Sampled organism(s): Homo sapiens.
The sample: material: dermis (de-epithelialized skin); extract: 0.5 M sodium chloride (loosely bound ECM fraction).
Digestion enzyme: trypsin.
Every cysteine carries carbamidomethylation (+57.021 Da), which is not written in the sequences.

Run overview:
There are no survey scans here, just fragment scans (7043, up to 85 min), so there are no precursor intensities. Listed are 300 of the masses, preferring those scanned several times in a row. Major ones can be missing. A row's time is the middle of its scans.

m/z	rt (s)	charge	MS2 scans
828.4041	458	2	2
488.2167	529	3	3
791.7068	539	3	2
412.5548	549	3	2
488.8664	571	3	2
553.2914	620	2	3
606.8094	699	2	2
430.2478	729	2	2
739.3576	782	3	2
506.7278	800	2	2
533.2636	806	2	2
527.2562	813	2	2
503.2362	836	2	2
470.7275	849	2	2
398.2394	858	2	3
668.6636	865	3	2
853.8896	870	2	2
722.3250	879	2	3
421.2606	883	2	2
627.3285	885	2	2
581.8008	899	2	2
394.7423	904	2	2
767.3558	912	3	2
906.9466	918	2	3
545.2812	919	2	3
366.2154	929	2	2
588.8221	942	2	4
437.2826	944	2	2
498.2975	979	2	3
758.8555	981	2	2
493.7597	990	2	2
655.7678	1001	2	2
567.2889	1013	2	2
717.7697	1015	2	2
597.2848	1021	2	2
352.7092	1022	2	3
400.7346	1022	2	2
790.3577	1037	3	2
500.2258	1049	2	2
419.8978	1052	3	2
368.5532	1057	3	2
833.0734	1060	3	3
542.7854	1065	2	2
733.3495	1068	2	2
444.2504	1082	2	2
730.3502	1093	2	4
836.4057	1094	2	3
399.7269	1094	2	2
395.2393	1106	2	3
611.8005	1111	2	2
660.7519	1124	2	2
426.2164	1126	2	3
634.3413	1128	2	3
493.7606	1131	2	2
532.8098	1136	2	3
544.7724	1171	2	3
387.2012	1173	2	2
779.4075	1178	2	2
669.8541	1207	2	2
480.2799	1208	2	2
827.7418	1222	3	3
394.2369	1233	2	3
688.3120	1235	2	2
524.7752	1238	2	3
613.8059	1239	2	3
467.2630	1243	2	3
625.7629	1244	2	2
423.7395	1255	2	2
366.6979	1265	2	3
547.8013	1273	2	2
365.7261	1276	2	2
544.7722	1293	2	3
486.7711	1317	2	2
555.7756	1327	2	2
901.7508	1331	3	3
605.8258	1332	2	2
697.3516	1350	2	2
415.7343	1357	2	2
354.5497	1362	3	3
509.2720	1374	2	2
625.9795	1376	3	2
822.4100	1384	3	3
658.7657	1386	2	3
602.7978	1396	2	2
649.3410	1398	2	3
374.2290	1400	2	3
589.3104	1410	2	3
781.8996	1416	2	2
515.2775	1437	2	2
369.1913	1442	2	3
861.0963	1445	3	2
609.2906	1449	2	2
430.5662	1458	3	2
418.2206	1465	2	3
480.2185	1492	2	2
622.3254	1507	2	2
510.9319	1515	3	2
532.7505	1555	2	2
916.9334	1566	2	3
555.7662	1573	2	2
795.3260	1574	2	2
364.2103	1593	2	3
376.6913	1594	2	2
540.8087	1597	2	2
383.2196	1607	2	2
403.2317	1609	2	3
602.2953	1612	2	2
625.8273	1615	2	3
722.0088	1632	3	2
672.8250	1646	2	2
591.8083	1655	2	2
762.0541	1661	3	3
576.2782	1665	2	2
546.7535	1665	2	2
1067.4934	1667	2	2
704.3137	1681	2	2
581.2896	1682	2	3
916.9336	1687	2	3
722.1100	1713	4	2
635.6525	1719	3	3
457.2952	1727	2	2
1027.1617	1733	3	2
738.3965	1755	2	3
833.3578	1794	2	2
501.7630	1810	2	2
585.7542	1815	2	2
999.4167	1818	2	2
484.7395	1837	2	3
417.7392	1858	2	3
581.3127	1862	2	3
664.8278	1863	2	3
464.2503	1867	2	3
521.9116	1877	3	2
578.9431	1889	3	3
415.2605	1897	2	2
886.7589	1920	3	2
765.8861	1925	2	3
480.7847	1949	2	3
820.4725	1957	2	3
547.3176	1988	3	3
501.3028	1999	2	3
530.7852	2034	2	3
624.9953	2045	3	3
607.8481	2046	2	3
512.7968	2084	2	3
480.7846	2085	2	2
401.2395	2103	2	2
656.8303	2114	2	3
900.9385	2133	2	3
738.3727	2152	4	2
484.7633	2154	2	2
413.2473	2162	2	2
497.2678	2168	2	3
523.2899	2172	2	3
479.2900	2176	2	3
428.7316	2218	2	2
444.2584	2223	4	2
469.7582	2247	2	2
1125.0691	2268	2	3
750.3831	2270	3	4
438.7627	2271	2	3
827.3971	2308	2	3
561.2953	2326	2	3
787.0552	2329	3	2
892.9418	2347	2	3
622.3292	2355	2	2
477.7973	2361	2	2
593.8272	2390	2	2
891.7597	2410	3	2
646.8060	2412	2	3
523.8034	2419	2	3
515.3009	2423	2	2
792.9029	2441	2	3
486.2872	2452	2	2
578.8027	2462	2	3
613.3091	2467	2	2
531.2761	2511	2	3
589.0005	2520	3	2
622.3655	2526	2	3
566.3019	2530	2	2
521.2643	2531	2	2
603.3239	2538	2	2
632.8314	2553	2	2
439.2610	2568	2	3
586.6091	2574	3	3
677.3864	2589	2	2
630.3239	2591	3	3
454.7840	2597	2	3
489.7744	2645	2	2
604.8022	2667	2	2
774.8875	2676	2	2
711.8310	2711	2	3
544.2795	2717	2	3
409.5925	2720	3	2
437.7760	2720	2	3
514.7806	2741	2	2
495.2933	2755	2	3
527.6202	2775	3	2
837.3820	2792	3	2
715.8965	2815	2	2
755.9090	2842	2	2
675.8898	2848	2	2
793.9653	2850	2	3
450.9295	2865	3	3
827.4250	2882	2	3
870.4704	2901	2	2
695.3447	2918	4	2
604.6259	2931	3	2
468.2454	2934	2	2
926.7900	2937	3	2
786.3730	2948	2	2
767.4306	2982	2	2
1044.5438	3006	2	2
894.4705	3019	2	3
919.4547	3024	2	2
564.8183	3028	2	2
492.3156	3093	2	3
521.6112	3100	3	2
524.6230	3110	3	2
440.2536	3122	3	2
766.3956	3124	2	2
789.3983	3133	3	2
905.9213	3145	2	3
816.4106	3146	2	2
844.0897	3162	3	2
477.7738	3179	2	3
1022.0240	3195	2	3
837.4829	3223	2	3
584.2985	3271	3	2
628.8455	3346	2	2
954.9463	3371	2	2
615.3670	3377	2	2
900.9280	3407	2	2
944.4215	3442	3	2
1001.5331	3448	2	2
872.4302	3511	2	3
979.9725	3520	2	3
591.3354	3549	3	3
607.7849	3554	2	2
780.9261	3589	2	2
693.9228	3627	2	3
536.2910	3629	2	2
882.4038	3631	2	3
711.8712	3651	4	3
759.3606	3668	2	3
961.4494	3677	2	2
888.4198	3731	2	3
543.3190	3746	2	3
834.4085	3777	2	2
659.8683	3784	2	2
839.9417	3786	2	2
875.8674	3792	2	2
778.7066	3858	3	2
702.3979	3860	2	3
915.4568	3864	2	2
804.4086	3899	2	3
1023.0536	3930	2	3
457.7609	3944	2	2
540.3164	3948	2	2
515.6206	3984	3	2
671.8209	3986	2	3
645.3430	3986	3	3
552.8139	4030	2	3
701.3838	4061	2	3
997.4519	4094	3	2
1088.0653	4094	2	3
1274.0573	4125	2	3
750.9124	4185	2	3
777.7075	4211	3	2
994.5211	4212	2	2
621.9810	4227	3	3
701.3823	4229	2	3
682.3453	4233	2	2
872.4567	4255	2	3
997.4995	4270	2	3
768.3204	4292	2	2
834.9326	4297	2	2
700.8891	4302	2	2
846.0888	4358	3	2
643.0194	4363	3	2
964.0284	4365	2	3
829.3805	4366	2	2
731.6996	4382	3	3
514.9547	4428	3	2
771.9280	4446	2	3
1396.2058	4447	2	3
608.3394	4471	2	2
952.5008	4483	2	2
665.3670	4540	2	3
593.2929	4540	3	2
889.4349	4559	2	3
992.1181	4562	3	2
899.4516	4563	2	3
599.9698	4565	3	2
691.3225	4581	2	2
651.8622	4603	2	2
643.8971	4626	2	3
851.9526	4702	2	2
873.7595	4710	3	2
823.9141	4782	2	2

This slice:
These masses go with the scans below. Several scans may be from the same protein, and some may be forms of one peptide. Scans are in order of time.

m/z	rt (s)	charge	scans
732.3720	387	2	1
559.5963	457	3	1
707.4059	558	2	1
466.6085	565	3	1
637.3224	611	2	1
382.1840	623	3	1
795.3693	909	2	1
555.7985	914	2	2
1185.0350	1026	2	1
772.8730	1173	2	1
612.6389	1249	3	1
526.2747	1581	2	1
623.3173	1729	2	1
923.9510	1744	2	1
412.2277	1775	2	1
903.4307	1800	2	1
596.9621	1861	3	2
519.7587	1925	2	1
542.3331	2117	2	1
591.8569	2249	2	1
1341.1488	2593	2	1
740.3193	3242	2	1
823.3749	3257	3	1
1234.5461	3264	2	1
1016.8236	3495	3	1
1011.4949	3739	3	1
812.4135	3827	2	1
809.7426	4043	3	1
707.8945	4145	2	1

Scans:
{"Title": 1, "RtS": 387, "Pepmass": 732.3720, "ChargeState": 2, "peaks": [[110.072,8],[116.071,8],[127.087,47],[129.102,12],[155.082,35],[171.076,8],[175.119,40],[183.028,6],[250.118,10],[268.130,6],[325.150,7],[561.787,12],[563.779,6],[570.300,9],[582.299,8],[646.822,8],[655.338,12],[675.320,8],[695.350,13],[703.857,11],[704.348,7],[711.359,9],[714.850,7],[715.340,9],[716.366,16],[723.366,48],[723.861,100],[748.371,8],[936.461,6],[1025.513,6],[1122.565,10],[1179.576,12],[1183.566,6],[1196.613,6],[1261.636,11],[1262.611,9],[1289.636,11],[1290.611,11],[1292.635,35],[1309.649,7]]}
Assigned peaks:
  175.119 y1
  716.366 y7
  570.300 y11 2+
  1196.613 y12
  1309.649 y13
  655.338 y13 2+
  703.857 y14 2+
  155.082 b2
  268.130 b3
  325.150 b4
  748.371 b8
  1289.636 b14
  1025.513 y10-NH3
  1122.565 y11-NH3
  561.787 y11-NH3 2+
  1179.576 y12-NH3
  1292.635 y13-NH3
  646.822 y13-NH3 2+
  695.350 y14-NH3 2+
  250.118 b3-H2O
  127.087 a2
  1261.636 a14
  723.366 precursor-H2O 2+
  723.861 precursor-NH3 2+
  171.076 int P[Oxidation]G
Candidates: {"GPP[Oxidation]GPP[Oxidation]GRP[Oxidation]GNSGIR": 0.40, "other": 0.60}

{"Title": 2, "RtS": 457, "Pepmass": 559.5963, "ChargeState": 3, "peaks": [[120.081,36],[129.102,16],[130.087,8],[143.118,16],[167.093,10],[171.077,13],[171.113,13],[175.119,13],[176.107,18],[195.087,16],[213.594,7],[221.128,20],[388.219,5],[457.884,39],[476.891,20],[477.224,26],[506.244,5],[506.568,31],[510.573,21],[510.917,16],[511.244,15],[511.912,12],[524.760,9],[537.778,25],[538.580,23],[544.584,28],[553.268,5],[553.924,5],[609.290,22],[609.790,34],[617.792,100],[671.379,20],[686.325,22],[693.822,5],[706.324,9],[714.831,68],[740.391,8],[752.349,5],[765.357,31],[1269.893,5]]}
Assigned peaks:
  175.119 y1
  671.379 y7
  537.778 y10 2+
  617.792 y11 2+
  686.325 y12 2+
  457.884 y12 3+
  714.831 y13 2+
  476.891 y13 3+
  765.357 y14 2+
  510.573 y14 3+
  706.324 y13-NH3 2+
  221.128 a2
  553.924 precursor-NH3 3+
  167.093 int GH-CO
  195.087 int GH
  120.081 imm(F)
  477.224 y13 3+ iso1
Candidates: {"FTGHCSCRPGVSGVR": 0.99}

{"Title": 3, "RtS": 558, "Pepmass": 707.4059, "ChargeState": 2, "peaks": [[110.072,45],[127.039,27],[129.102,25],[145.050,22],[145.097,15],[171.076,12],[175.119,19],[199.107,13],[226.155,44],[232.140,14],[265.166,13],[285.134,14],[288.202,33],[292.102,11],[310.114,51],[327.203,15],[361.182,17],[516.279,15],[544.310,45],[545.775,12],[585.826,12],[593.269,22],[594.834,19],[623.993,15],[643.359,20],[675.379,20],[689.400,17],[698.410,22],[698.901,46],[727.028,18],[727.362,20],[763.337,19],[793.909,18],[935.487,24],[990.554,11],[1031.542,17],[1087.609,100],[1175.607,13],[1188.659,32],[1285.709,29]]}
Assigned peaks: none made
Candidates: unassigned

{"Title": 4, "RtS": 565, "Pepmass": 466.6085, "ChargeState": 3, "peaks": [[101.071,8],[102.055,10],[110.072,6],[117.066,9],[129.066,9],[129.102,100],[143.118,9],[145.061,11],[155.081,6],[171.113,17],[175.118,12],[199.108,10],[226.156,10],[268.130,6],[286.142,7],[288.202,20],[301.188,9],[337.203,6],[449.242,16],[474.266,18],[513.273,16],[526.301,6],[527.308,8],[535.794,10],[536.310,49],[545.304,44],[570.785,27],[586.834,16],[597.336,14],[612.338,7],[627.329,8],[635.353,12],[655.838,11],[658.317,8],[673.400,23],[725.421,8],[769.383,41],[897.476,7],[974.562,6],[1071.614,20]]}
Assigned peaks:
  175.118 y1
  288.202 y2
  474.266 y4
  545.304 y5
  673.400 y6
  337.203 y6 2+
  974.562 y9
  1071.614 y10
  536.310 y10 2+
  586.834 y11 2+
  635.353 y12 2+
  226.156 b2
  612.338 b6
  725.421 b7
  527.308 y10-H2O 2+
  101.071 int AG-CO
  129.066 int AG
  171.113 int PT-CO
  199.108 int PT
  268.130 int TPS-H2O
  286.142 int TPS
  102.055 imm(E)
Candidates: {"KPTPSTLKAGELR": 0.99}

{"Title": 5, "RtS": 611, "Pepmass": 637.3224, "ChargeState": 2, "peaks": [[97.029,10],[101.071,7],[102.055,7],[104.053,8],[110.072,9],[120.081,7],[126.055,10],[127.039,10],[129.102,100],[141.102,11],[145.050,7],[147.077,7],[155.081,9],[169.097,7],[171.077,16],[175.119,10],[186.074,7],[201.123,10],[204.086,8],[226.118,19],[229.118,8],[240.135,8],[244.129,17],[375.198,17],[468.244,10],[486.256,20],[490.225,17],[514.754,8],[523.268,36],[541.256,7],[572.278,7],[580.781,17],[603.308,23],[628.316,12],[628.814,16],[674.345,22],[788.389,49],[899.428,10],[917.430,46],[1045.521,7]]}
Assigned peaks:
  175.119 y1
  674.345 y5
  788.389 y6
  917.430 y7
  1045.521 y8
  523.268 y8 2+
  580.781 y9 2+
  229.118 b2
  486.256 b4
  899.428 y7-H2O
  514.754 y8-NH3 2+
  572.278 y9-NH3 2+
  468.244 b4-H2O
  541.256 b9-H2O 2+
  201.123 a2
  628.316 precursor-H2O 2+
  628.814 precursor-NH3 2+
  244.129 int DK
  102.055 imm(E)
Candidates: {"IDKENREVDR": 0.90}

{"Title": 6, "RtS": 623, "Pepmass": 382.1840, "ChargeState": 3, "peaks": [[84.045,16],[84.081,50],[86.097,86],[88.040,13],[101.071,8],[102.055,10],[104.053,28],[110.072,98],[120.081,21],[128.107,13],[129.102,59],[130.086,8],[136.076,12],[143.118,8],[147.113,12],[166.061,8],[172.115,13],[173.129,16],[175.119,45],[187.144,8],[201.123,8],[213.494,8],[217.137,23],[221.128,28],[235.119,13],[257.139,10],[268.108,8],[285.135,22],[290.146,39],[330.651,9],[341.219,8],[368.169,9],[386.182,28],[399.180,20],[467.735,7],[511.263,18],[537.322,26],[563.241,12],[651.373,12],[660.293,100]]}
Assigned peaks:
  175.119 y1
  290.146 y2
  563.241 y5
  660.293 y6
  330.651 y6 2+
  399.180 y7 2+
  201.123 b2
  173.129 a2
  368.169 int TFH-H2O
  386.182 int TFH
  88.040 imm(D)
  110.072 imm(H)
  120.081 imm(F)
Candidates: {"VTFHPTGDDR": 0.99}

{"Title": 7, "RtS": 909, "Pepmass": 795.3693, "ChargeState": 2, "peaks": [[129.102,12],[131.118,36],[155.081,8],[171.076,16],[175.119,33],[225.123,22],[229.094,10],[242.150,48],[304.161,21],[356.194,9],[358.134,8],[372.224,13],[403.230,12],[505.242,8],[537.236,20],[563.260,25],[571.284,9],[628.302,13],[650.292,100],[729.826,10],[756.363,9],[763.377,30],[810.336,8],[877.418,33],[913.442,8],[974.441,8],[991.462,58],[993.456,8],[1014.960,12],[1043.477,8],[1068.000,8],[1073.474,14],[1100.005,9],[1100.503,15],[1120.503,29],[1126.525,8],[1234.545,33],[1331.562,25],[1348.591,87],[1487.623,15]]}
Assigned peaks:
  175.119 y1
  304.161 y2
  403.230 y3
  563.260 y4
  650.292 y5
  763.377 y6
  877.418 y7
  991.462 y8
  1120.503 y9
  1234.545 y10
  1348.591 y11
  242.150 b2
  356.194 b3
  974.441 y8-NH3
  1331.562 y11-NH3
  729.826 y12-H2O 2+
  225.123 b2-NH3
  810.336 b7-NH3
  229.094 int NN
  358.134 int NNE
Candidates: {"LQNNENNISCVER": 0.99}

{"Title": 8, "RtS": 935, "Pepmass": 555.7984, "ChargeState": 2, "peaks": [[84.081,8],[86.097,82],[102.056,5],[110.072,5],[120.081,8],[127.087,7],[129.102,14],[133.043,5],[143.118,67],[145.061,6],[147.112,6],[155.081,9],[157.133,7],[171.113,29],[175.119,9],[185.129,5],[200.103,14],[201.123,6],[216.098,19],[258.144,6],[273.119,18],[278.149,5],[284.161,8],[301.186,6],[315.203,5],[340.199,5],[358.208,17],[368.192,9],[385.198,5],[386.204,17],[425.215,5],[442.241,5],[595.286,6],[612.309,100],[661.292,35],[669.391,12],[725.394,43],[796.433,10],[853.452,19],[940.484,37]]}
Assigned peaks:
  175.119 y1
  442.241 y4
  612.309 y6
  725.394 y7
  796.433 y8
  853.452 y9
  940.484 y10
  171.113 b2
  258.144 b3
  386.204 b5
  425.215 y4-NH3
  595.286 y6-NH3
  368.192 b5-H2O
  143.118 a2
  358.208 a5
  127.087 int GP-CO
  145.061 int SG
  155.081 int GP
  157.133 int AI-CO
  185.129 int AI
  201.123 int IS
  216.098 int SGA
  284.161 int IGP[Oxidation]
  86.097 imm(L/I)
Candidates: {"GISGAIGP[Oxidation]P[Oxidation]GPR": 0.70, "other": 0.30}

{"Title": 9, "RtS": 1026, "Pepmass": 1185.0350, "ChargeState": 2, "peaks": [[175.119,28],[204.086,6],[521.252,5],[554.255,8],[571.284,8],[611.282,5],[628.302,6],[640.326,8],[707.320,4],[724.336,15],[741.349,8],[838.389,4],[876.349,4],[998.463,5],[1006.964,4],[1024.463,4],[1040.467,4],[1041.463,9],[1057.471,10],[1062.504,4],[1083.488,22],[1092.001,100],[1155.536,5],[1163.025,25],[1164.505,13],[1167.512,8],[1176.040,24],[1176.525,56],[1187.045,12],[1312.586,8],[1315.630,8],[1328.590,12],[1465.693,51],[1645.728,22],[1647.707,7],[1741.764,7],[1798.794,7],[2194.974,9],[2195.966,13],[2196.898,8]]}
Assigned peaks:
  175.119 y1
  571.284 y5
  628.302 y6
  1057.471 y10
  1328.590 y13
  1645.728 y16
  1006.964 y20 2+
  1092.001 y22 2+
  724.336 b8
  1041.463 b11
  1312.586 b14
  1741.764 b18
  1798.794 b19
  554.255 y5-NH3
  611.282 y6-NH3
  998.463 y20-NH3 2+
  1083.488 y22-NH3 2+
  1176.040 precursor-H2O 2+
  1176.525 precursor-NH3 2+
Candidates: {"GEP[Oxidation]GPGGRP[Oxidation]GFP[Oxidation]GTP[Oxidation]GMQGPP[Oxidation]GER": 0.30, "other": 0.70}

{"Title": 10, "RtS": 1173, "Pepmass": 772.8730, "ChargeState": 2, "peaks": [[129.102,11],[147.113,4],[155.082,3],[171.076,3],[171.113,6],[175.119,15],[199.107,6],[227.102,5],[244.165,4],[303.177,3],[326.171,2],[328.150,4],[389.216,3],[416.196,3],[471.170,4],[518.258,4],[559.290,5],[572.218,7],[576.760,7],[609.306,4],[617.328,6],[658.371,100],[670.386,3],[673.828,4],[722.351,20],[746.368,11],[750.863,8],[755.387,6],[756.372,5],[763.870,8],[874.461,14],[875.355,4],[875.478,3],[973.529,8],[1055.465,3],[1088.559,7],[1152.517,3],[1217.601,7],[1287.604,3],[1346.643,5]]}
Assigned peaks:
  175.119 y1
  389.216 y3
  518.258 y4
  617.328 y5
  746.368 y6
  874.461 y7
  973.529 y8
  1088.559 y9
  1217.601 y10
  609.306 y10 2+
  1346.643 y11
  673.828 y11 2+
  722.351 y12 2+
  199.107 b2
  328.150 b3
  572.218 b5
  171.113 a2
  763.870 precursor-H2O 2+
  227.102 int PE
  471.170 int PEED
Candidates: {"TPEEDVKEVEVDR": 0.99}

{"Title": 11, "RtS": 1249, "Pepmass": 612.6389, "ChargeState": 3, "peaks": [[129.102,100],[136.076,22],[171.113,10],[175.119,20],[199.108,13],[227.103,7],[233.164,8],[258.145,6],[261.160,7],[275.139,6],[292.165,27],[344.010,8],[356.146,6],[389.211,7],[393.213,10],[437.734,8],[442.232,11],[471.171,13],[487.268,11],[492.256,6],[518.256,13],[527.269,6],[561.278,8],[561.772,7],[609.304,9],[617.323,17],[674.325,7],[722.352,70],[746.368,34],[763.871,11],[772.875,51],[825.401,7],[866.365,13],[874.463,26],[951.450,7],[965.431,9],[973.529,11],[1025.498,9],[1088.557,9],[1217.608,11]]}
Against scan 10, this peptide measures about 291.16 Da heavier. The peaks in common include that scan's y5, y6, y7, y8, y9, y10, y10 2+ and y12 2+.
Assigned peaks:
  175.119 y1
  389.211 y3
  518.256 y4
  617.323 y5
  746.368 y6
  874.463 y7
  437.734 y7 2+
  973.529 y8
  487.268 y8 2+
  1088.557 y9
  1217.608 y10
  609.304 y10 2+
  722.352 y12 2+
  772.875 y13 2+
  292.165 b2
  393.213 b3
  763.871 y13-H2O 2+
  275.139 b2-NH3
  171.113 int TP-CO
  199.108 int TP
  227.103 int PE
  258.145 int KE
  356.146 int PEE
  471.171 int PEED
  136.076 imm(Y)
Candidates: {"YKTPEEDVKEVEVDR": 0.99}

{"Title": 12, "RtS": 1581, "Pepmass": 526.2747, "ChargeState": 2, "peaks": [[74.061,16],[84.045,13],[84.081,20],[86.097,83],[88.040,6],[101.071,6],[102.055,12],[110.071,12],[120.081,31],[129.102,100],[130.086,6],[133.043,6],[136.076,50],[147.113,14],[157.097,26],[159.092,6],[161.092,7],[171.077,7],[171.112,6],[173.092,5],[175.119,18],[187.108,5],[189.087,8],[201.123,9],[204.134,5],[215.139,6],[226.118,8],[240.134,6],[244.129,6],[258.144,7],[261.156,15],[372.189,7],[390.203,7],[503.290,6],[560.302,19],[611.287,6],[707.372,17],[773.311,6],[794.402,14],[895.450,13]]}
Assigned peaks:
  147.113 y1
  261.156 y2
  560.302 y5
  707.372 y6
  794.402 y7
  895.450 y8
  157.097 b2
  258.144 b3
  130.086 y1-NH3
  244.129 y2-NH3
  372.189 y3-H2O
  240.134 b3-H2O
  129.102 a2
  161.092 int TS-CO
  171.077 int TS-H2O
  171.112 int GL
  189.087 int TS
  201.123 int VT
  74.061 imm(T)
  84.045 imm(E-H2O)
  84.081 imm(K-NH3)
  86.097 imm(L/I)
  102.055 imm(E)
  120.081 imm(F)
Candidates: {"GVTSFGLENK": 0.99}

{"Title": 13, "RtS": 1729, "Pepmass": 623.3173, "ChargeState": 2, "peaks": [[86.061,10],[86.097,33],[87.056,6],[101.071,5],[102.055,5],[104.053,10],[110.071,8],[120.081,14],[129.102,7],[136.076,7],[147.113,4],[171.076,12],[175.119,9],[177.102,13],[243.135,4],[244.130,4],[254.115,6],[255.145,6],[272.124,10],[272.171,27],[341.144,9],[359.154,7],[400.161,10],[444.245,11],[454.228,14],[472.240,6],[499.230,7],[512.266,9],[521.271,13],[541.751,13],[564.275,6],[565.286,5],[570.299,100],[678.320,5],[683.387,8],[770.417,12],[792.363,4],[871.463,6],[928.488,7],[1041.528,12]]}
Assigned peaks:
  175.119 y1
  570.299 y6
  683.387 y7
  770.417 y8
  871.463 y9
  928.488 y10
  1041.528 y11
  521.271 y11 2+
  512.266 y11-H2O 2+
  177.102 a2
  171.076 int P[Oxidation]G
  254.115 int P[Oxidation]GT-H2O
  272.124 int P[Oxidation]GT
  359.154 int P[Oxidation]GTS
  472.240 int P[Oxidation]GTSL
  86.097 imm(L/I)
  120.081 imm(F)
Candidates: {"GFP[Oxidation]GTSLPGPSGR": 0.90}

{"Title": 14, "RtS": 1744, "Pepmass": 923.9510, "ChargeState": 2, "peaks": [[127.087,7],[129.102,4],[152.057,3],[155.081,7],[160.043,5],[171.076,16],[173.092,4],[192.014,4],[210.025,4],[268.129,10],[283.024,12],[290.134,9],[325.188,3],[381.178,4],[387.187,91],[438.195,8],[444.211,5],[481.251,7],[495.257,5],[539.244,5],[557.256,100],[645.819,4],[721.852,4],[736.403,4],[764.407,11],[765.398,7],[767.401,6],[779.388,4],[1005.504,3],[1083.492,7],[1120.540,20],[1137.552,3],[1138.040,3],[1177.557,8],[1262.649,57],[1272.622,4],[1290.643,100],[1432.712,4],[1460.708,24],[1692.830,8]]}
Assigned peaks:
  1005.504 y9
  1120.540 y10
  1177.557 y11
  1290.643 y12
  645.819 y12 2+
  557.256 b5
  129.102 y1-H2O
  1272.622 y12-H2O
  539.244 b5-H2O
  481.251 int SQHK
Candidates: {"EPKDSLGDSGYASQHKK": 0.85, "other": 0.15}

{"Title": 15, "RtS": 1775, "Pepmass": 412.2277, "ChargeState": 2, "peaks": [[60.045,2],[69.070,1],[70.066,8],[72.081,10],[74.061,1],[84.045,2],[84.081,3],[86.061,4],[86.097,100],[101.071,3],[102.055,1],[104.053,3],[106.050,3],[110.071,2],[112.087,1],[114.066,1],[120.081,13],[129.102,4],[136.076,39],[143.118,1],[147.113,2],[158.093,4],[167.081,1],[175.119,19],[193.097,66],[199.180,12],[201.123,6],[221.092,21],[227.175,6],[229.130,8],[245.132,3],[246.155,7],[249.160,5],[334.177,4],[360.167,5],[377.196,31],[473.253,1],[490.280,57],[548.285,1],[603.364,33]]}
Assigned peaks:
  175.119 y1
  246.155 y2
  377.196 y3
  490.280 y4
  603.364 y5
  221.092 b2
  334.177 b3
  158.093 y1-NH3
  229.130 y2-NH3
  360.167 y3-NH3
  473.253 y4-NH3
  193.097 a2
  199.180 int IL-CO
  227.175 int IL
  245.132 int LM
  86.097 imm(L/I)
  104.053 imm(M)
  112.087 imm(R-NH3)
  136.076 imm(Y)
Candidates: {"GYILMAR": 0.99}

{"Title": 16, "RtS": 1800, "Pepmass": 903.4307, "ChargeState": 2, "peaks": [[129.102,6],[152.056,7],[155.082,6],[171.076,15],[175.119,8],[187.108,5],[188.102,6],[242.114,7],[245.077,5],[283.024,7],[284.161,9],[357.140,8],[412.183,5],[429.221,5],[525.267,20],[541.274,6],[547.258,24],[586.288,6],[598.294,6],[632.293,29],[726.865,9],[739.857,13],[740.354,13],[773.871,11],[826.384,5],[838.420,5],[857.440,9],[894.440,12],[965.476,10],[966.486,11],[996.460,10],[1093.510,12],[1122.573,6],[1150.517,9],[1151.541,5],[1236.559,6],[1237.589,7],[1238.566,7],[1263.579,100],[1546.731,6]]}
Assigned peaks:
  175.119 y1
  541.274 y5
  598.294 y6
  826.384 y8
  996.460 y10
  1093.510 y11
  547.258 y11 2+
  1263.579 y13
  632.293 y13 2+
  1546.731 y16
  773.871 y16 2+
  242.114 b3-H2O
  412.183 b5-H2O
  525.267 b6-H2O
  155.082 int GP
  171.076 int P[Oxidation]G
  284.161 int P[Oxidation]GL
Candidates: {"TGTP[Oxidation]GLP[Oxidation]GPP[Oxidation]GPMGPPGDR": 0.70, "other": 0.30}

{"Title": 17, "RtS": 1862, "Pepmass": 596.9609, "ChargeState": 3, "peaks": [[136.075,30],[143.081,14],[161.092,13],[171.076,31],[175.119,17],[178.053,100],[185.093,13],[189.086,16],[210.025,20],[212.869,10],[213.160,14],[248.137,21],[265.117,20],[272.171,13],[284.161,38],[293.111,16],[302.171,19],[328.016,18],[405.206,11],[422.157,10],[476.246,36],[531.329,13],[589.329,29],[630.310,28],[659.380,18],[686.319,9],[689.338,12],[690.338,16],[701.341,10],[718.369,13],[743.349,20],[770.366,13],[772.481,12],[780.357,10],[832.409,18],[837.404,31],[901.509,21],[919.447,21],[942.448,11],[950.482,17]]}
Assigned peaks:
  175.119 y1
  405.206 y3
  476.246 y4
  589.329 y5
  718.369 y6
  832.409 y7
  919.447 y8
  701.341 y6-NH3
Candidates: {"ATQQAEQLSNELATER": 0.90}

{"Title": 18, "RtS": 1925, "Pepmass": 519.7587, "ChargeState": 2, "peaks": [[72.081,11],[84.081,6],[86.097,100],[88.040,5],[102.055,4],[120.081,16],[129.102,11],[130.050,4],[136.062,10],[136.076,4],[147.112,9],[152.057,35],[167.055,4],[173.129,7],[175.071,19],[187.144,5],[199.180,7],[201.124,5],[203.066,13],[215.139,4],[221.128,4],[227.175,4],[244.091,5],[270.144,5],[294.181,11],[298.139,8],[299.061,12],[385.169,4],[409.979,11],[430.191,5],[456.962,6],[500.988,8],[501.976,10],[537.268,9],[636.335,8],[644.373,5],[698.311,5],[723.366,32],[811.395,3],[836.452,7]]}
Assigned peaks:
  147.112 y1
  294.181 y2
  537.268 y4
  636.335 y5
  723.366 y6
  836.452 y7
  203.066 b2
  129.102 y1-H2O
  298.139 b3-H2O
  385.169 b4-H2O
  88.040 a1
  175.071 a2
  173.129 int SL-CO
  201.124 int SL
  244.091 int NE
  430.191 int SVNE
  72.081 imm(V)
  84.081 imm(K-NH3)
  86.097 imm(L/I)
  102.055 imm(E)
  120.081 imm(F)
Candidates: {"DSLSVNEFK": 0.99}

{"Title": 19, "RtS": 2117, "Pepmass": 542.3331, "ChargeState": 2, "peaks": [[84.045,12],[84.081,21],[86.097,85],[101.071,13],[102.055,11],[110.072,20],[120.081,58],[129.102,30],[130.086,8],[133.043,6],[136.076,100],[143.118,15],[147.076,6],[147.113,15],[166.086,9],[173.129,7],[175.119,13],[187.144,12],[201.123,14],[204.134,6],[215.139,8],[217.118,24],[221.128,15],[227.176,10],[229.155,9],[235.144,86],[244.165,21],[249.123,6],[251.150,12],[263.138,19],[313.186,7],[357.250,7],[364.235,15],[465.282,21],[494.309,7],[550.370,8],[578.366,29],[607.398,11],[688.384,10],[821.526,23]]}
Assigned peaks:
  147.113 y1
  244.165 y2
  357.250 y3
  494.309 y4
  607.398 y5
  821.526 y7
  263.138 b2
  129.102 y1-H2O
  130.086 y1-NH3
  235.144 a2
  173.129 int VT-CO
  187.144 int TI-CO
  201.123 int VT
  215.139 int TI
  227.176 int IL
  251.150 int LH
  364.235 int ILH
  465.282 int TILH
  84.081 imm(K-NH3)
  86.097 imm(L/I)
  110.072 imm(H)
  136.076 imm(Y)
Candidates: {"YVTILHLPK": 0.99}

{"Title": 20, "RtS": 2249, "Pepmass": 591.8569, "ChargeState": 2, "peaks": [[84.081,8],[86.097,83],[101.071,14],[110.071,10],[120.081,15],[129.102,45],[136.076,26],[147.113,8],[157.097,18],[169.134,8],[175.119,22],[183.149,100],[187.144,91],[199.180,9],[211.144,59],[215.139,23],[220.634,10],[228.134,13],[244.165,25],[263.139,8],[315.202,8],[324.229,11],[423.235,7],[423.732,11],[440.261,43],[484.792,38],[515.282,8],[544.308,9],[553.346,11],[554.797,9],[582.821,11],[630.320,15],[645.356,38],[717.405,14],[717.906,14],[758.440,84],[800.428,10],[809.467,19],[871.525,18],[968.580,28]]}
Assigned peaks:
  147.113 y1
  244.165 y2
  315.202 y3
  544.308 y5
  645.356 y6
  758.440 y7
  871.525 y8
  968.580 y9
  484.792 y9 2+
  215.139 b2
  129.102 y1-H2O
  187.144 a2
  183.149 int LP-CO
  211.144 int LP
  324.229 int LPI
  84.081 imm(K-NH3)
  86.097 imm(L/I)
  101.071 imm(Q)
Candidates: {"TLPILTTQAPK": 0.99}

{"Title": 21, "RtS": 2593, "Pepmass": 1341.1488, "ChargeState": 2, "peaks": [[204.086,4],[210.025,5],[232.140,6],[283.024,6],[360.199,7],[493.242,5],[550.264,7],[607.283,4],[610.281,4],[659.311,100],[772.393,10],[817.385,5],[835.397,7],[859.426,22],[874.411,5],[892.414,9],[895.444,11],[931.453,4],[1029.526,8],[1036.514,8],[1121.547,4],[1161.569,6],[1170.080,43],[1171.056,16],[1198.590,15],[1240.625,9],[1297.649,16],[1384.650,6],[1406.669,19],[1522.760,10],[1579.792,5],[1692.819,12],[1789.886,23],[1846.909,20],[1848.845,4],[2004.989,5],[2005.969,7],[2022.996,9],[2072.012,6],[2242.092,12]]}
Assigned peaks:
  232.140 y2
  360.199 y3
  659.311 y6
  772.393 y7
  859.426 y8
  1029.526 y10
  1240.625 y12
  1297.649 y13
  1522.760 y15
  1579.792 y16
  1692.819 y17
  1789.886 y18
  895.444 y18 2+
  1846.909 y19
  2072.012 y21
  1036.514 y21 2+
  2242.092 y23
  1121.547 y23 2+
  1170.080 y24 2+
  1198.590 y25 2+
  610.281 b7
  835.397 b9
  892.414 b10
  1384.650 b15
  2022.996 b22
  1161.569 y24-NH3 2+
  817.385 b9-H2O
  874.411 b10-H2O
  2004.989 b22-H2O
  2005.969 b22-NH3
  493.242 int PP[Oxidation]GPQ
  550.264 int PP[Oxidation]GPQG
Candidates: {"GDIGPP[Oxidation]GPQGPP[Oxidation]GPQGPNGLSIP[Oxidation]GEQGR": 0.70, "other": 0.30}

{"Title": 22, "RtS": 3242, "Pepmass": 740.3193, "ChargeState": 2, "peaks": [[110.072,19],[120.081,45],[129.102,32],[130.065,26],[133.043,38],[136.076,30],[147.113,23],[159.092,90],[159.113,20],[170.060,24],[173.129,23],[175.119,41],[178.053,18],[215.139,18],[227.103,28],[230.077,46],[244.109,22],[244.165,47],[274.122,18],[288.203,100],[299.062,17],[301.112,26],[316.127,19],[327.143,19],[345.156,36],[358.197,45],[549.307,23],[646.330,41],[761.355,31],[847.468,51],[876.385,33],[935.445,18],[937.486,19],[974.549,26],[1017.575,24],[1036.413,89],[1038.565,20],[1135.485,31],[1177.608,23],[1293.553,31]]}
Assigned peaks:
  175.119 y1
  288.203 y2
  646.330 y5
  761.355 y6
  876.385 y7
  1036.413 y8
  1135.485 y9
  1293.553 y11
  244.109 b2
  345.156 b3
  327.143 b3-H2O
  133.043 imm(C(cam))
  159.092 imm(W)
Candidates: {"WGTVCDDGWDLR": 0.99}

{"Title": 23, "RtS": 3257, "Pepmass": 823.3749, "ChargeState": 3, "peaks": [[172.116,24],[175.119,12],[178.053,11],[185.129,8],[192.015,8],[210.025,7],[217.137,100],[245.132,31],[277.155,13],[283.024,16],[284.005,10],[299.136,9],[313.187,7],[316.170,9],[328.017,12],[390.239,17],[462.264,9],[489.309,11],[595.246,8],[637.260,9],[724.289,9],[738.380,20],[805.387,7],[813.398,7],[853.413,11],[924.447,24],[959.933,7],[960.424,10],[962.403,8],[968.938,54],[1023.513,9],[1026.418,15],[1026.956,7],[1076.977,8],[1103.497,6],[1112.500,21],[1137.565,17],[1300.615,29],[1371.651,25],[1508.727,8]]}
Assigned peaks:
  175.119 y1
  462.264 y4
  738.380 y6
  853.413 y7
  924.447 y8
  1023.513 y9
  1137.565 y10
  1300.615 y11
  1371.651 y12
  1508.727 y13
  805.387 y14 2+
  968.938 y17 2+
  1076.977 y19 2+
  1112.500 y20 2+
  245.132 b2
  316.170 b3
  959.933 y17-H2O 2+
  960.424 y17-NH3 2+
  1103.497 y20-H2O 2+
  217.137 a2
  185.129 int IA
  637.260 int PDDTHA
Candidates: {"MIATDPDDTHAYNVADFESLSR": 0.99}

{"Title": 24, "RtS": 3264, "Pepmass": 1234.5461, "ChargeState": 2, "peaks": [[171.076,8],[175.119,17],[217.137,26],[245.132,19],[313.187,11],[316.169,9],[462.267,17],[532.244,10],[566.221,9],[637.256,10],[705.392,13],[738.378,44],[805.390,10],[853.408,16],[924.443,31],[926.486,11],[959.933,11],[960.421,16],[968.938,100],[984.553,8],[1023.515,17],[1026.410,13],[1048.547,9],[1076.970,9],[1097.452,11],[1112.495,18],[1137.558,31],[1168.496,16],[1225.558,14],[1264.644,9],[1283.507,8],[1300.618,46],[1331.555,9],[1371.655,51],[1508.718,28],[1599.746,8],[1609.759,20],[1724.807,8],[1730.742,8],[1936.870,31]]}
The same neutral mass as scan 23, in a different charge state and at about the same time. Recurring here: scan 23's y10, y11, y12, y13, y14 2+, y17 2+, y19 2+ and y20 2+.
Assigned peaks:
  175.119 y1
  462.267 y4
  738.378 y6
  853.408 y7
  924.443 y8
  1023.515 y9
  1137.558 y10
  1300.618 y11
  1371.655 y12
  1508.718 y13
  1609.759 y14
  805.390 y14 2+
  1724.807 y15
  1936.870 y17
  968.938 y17 2+
  1076.970 y19 2+
  1112.495 y20 2+
  245.132 b2
  316.169 b3
  532.244 b5
  1097.452 b10
  1168.496 b11
  1331.555 b12
  1730.742 b16
  959.933 y17-H2O 2+
  960.421 y17-NH3 2+
  217.137 a2
  1225.558 precursor-H2O 2+
  566.221 int PDDTH
  637.256 int PDDTHA
Candidates: {"MIATDPDDTHAYNVADFESLSR": 0.90}

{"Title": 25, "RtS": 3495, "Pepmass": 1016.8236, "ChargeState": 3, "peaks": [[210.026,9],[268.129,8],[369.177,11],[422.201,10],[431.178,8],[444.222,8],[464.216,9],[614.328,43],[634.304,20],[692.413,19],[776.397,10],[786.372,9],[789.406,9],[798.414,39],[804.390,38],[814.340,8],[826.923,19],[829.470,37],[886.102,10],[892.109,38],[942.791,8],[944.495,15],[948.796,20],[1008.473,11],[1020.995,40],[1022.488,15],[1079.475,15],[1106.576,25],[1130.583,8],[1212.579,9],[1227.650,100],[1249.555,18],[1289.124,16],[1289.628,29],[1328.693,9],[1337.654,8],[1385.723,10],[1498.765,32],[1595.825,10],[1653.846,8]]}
Assigned peaks:
  692.413 y6
  829.470 y7
  944.495 y8
  1227.650 y11
  614.328 y11 2+
  1328.693 y12
  1385.723 y13
  1498.765 y14
  1595.825 y15
  798.414 y15 2+
  826.923 y16 2+
  1020.995 y20 2+
  1289.124 y26 2+
  1337.654 y27 2+
  948.796 y29 3+
  1008.473 b11
  789.406 y15-H2O 2+
  268.129 int P[Oxidation]GP
  369.177 int PP[Oxidation]GT
  422.201 int P[Oxidation]GPPG
  464.216 int PPGPD
  1289.628 y26 2+ iso1
Candidates: {"GFP[Oxidation]GPPGPDGLP[Oxidation]GSMGPP[Oxidation]GTPSVDHGFLVTR": 0.35, "other": 0.65}

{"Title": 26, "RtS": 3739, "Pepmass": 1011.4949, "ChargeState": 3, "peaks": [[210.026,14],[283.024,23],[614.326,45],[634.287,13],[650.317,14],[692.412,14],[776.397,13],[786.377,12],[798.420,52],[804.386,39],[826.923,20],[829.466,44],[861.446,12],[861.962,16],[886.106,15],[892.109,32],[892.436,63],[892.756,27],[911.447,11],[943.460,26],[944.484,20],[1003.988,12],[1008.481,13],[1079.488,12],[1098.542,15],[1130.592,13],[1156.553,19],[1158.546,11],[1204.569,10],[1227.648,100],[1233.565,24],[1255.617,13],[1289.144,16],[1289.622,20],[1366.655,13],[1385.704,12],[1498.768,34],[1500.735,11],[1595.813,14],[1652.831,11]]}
Assigned peaks:
  692.412 y6
  829.466 y7
  944.484 y8
  1130.592 y10
  1227.648 y11
  614.326 y11 2+
  1385.704 y13
  1498.768 y14
  1595.813 y15
  798.420 y15 2+
  1652.831 y16
  826.923 y16 2+
  892.436 y17 2+
  1289.144 y26 2+
  943.460 y29 3+
  1008.481 b11
  1003.988 y20-H2O 2+
Candidates: {"GFPGPP[Oxidation]GPDGLPGSMGPP[Oxidation]GTPSVDHGFLVTR": 0.15, "GFP[Oxidation]GPPGPDGLPGSMGPP[Oxidation]GTPSVDHGFLVTR": 0.15, "other": 0.70}
The doubt is over which residue is modified.

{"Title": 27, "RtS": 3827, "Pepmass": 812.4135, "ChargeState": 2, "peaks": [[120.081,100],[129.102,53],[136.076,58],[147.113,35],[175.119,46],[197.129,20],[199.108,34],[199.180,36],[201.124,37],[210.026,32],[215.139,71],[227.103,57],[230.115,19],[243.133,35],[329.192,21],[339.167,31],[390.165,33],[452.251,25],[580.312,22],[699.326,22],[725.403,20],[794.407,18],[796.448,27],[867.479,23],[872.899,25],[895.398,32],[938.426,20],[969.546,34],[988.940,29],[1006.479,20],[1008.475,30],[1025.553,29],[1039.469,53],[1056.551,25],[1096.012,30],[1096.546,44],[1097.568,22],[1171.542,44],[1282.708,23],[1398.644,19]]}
Assigned peaks:
  147.113 y1
  895.398 y7
  1008.475 y8
  1171.542 y9
  699.326 y11 2+
  129.102 y1-H2O
  390.165 y3-NH3
  199.180 a2
  136.076 imm(Y)
Candidates: {"ILPEYLSNWTMEK": 0.90}

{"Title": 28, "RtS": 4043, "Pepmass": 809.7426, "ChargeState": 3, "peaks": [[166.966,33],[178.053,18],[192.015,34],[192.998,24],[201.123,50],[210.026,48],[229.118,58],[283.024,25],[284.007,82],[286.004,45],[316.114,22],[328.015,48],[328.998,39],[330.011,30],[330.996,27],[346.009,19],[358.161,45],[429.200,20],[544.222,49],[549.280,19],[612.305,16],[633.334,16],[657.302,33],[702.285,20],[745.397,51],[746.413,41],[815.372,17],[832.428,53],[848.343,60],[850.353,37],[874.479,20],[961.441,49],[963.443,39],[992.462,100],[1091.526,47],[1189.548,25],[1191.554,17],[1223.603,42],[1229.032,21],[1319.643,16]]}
Assigned peaks:
  549.280 y4
  745.397 y6
  832.428 y7
  992.462 y8
  1091.526 y9
  1319.643 y11
  633.334 b6
  746.413 b7
  874.479 b8
  1223.603 b11
  612.305 b11 2+
Candidates: {"KSAAFQIQSFDIVCSPVWTSR": 0.99}

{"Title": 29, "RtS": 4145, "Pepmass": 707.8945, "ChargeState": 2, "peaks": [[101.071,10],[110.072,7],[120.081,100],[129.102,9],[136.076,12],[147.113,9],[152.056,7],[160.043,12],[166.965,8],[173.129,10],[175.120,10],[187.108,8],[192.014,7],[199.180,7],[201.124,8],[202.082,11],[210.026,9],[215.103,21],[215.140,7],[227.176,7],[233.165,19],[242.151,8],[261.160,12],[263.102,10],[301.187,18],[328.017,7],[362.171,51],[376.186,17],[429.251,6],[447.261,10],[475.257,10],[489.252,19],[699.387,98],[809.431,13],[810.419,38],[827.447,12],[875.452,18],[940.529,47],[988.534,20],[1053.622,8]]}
Assigned peaks:
  147.113 y1
  301.187 y3
  489.252 y5
  699.387 y7
  827.447 y8
  940.529 y9
  1053.622 y10
  215.103 b2
  362.171 b3
  475.257 b4
  129.102 y1-H2O
  810.419 y8-NH3
  187.108 a2
  447.261 a4
  199.180 int IL-CO
  227.176 int IL
  233.165 int FI-CO
  242.151 int LQ
  261.160 int FI
  263.102 int DF
  376.186 int DFI
  101.071 imm(Q)
  120.081 imm(F)
Candidates: {"VDFILQPLGMGPK": 0.99}

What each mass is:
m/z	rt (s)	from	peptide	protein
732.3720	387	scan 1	GPP[Oxidation]GPP[Oxidation]GRP[Oxidation]GNSGIR (only a guess)	COL12A1, if the peptide is right
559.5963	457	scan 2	FTGHCSCRPGVSGVR	LAMB2
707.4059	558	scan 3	unassigned	-
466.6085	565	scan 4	KPTPSTLKAGELR	COL4A1
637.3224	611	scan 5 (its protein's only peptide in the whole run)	IDKENREVDR	RAB18 (rests on one peptide)
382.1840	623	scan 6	VTFHPTGDDR	COL12A1
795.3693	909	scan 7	LQNNENNISCVER	CFHR1 (or a close relative)
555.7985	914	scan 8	GISGAIGP[Oxidation]P[Oxidation]GPR (uncertain)	COL12A1, if the peptide is right
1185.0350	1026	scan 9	GEP[Oxidation]GPGGRP[Oxidation]GFP[Oxidation]GTP[Oxidation]GMQGPP[Oxidation]GER (only a guess)	COL12A1, if the peptide is right
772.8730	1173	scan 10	TPEEDVKEVEVDR	COL12A1
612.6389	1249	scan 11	YKTPEEDVKEVEVDR	COL12A1
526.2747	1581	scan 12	GVTSFGLENK	GZMA
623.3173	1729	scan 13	GFP[Oxidation]GTSLPGPSGR	COL4A1
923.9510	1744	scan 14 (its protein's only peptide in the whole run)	EPKDSLGDSGYASQHKK	FOXN3 (rests on one peptide)
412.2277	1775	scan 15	GYILMAR	CTSK
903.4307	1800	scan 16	TGTP[Oxidation]GLP[Oxidation]GPP[Oxidation]GPMGPPGDR (uncertain)	COL12A1, if the peptide is right
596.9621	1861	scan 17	ATQQAEQLSNELATER	MYH11
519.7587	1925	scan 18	DSLSVNEFK	S100A13
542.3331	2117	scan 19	YVTILHLPK	GZMA
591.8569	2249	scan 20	TLPILTTQAPK	COL12A1
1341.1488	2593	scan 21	GDIGPP[Oxidation]GPQGPP[Oxidation]GPQGPNGLSIP[Oxidation]GEQGR (uncertain)	COL12A1, if the peptide is right
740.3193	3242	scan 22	WGTVCDDGWDLR	SSC5D
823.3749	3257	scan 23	MIATDPDDTHAYNVADFESLSR	COL12A1
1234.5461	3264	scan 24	MIATDPDDTHAYNVADFESLSR	COL12A1
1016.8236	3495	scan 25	GFP[Oxidation]GPPGPDGLP[Oxidation]GSMGPP[Oxidation]GTPSVDHGFLVTR (only a guess)	COL4A1, if the peptide is right
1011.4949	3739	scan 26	GFPGPP[Oxidation]GPDGLPGSMGPP[Oxidation]GTPSVDHGFLVTR (only a guess)	COL4A1, if the peptide is right
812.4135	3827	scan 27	ILPEYLSNWTMEK	AIFM1
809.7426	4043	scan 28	KSAAFQIQSFDIVCSPVWTSR	COL12A1
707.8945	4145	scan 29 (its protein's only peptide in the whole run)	VDFILQPLGMGPK	CPZ (rests on one peptide)

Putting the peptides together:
- Scans 4 and 13: 2 peptides of Collagen alpha-1(IV) chain (COL4A1, P02462). These scans cover residues 397-409 and 1644-1656 of its 1669 residues. Scans 25 and 26 may belong here too.
- Scans 6, 10, 11, 20, 23, 24 and 28: 6 peptides of Collagen alpha-1(XII) chain (COL12A1, Q99715). These scans cover residues 1119-1128, 1345-1366, 1600-1614, 1743-1753 and 2697-2717 of its 3063 residues. Scans 1, 8, 9, 16 and 21 may belong here too.
- Scans 12 and 19: 2 peptides of Granzyme A (GZMA, P12544). These scans cover residues 129-137 and 224-233 of its 262 residues.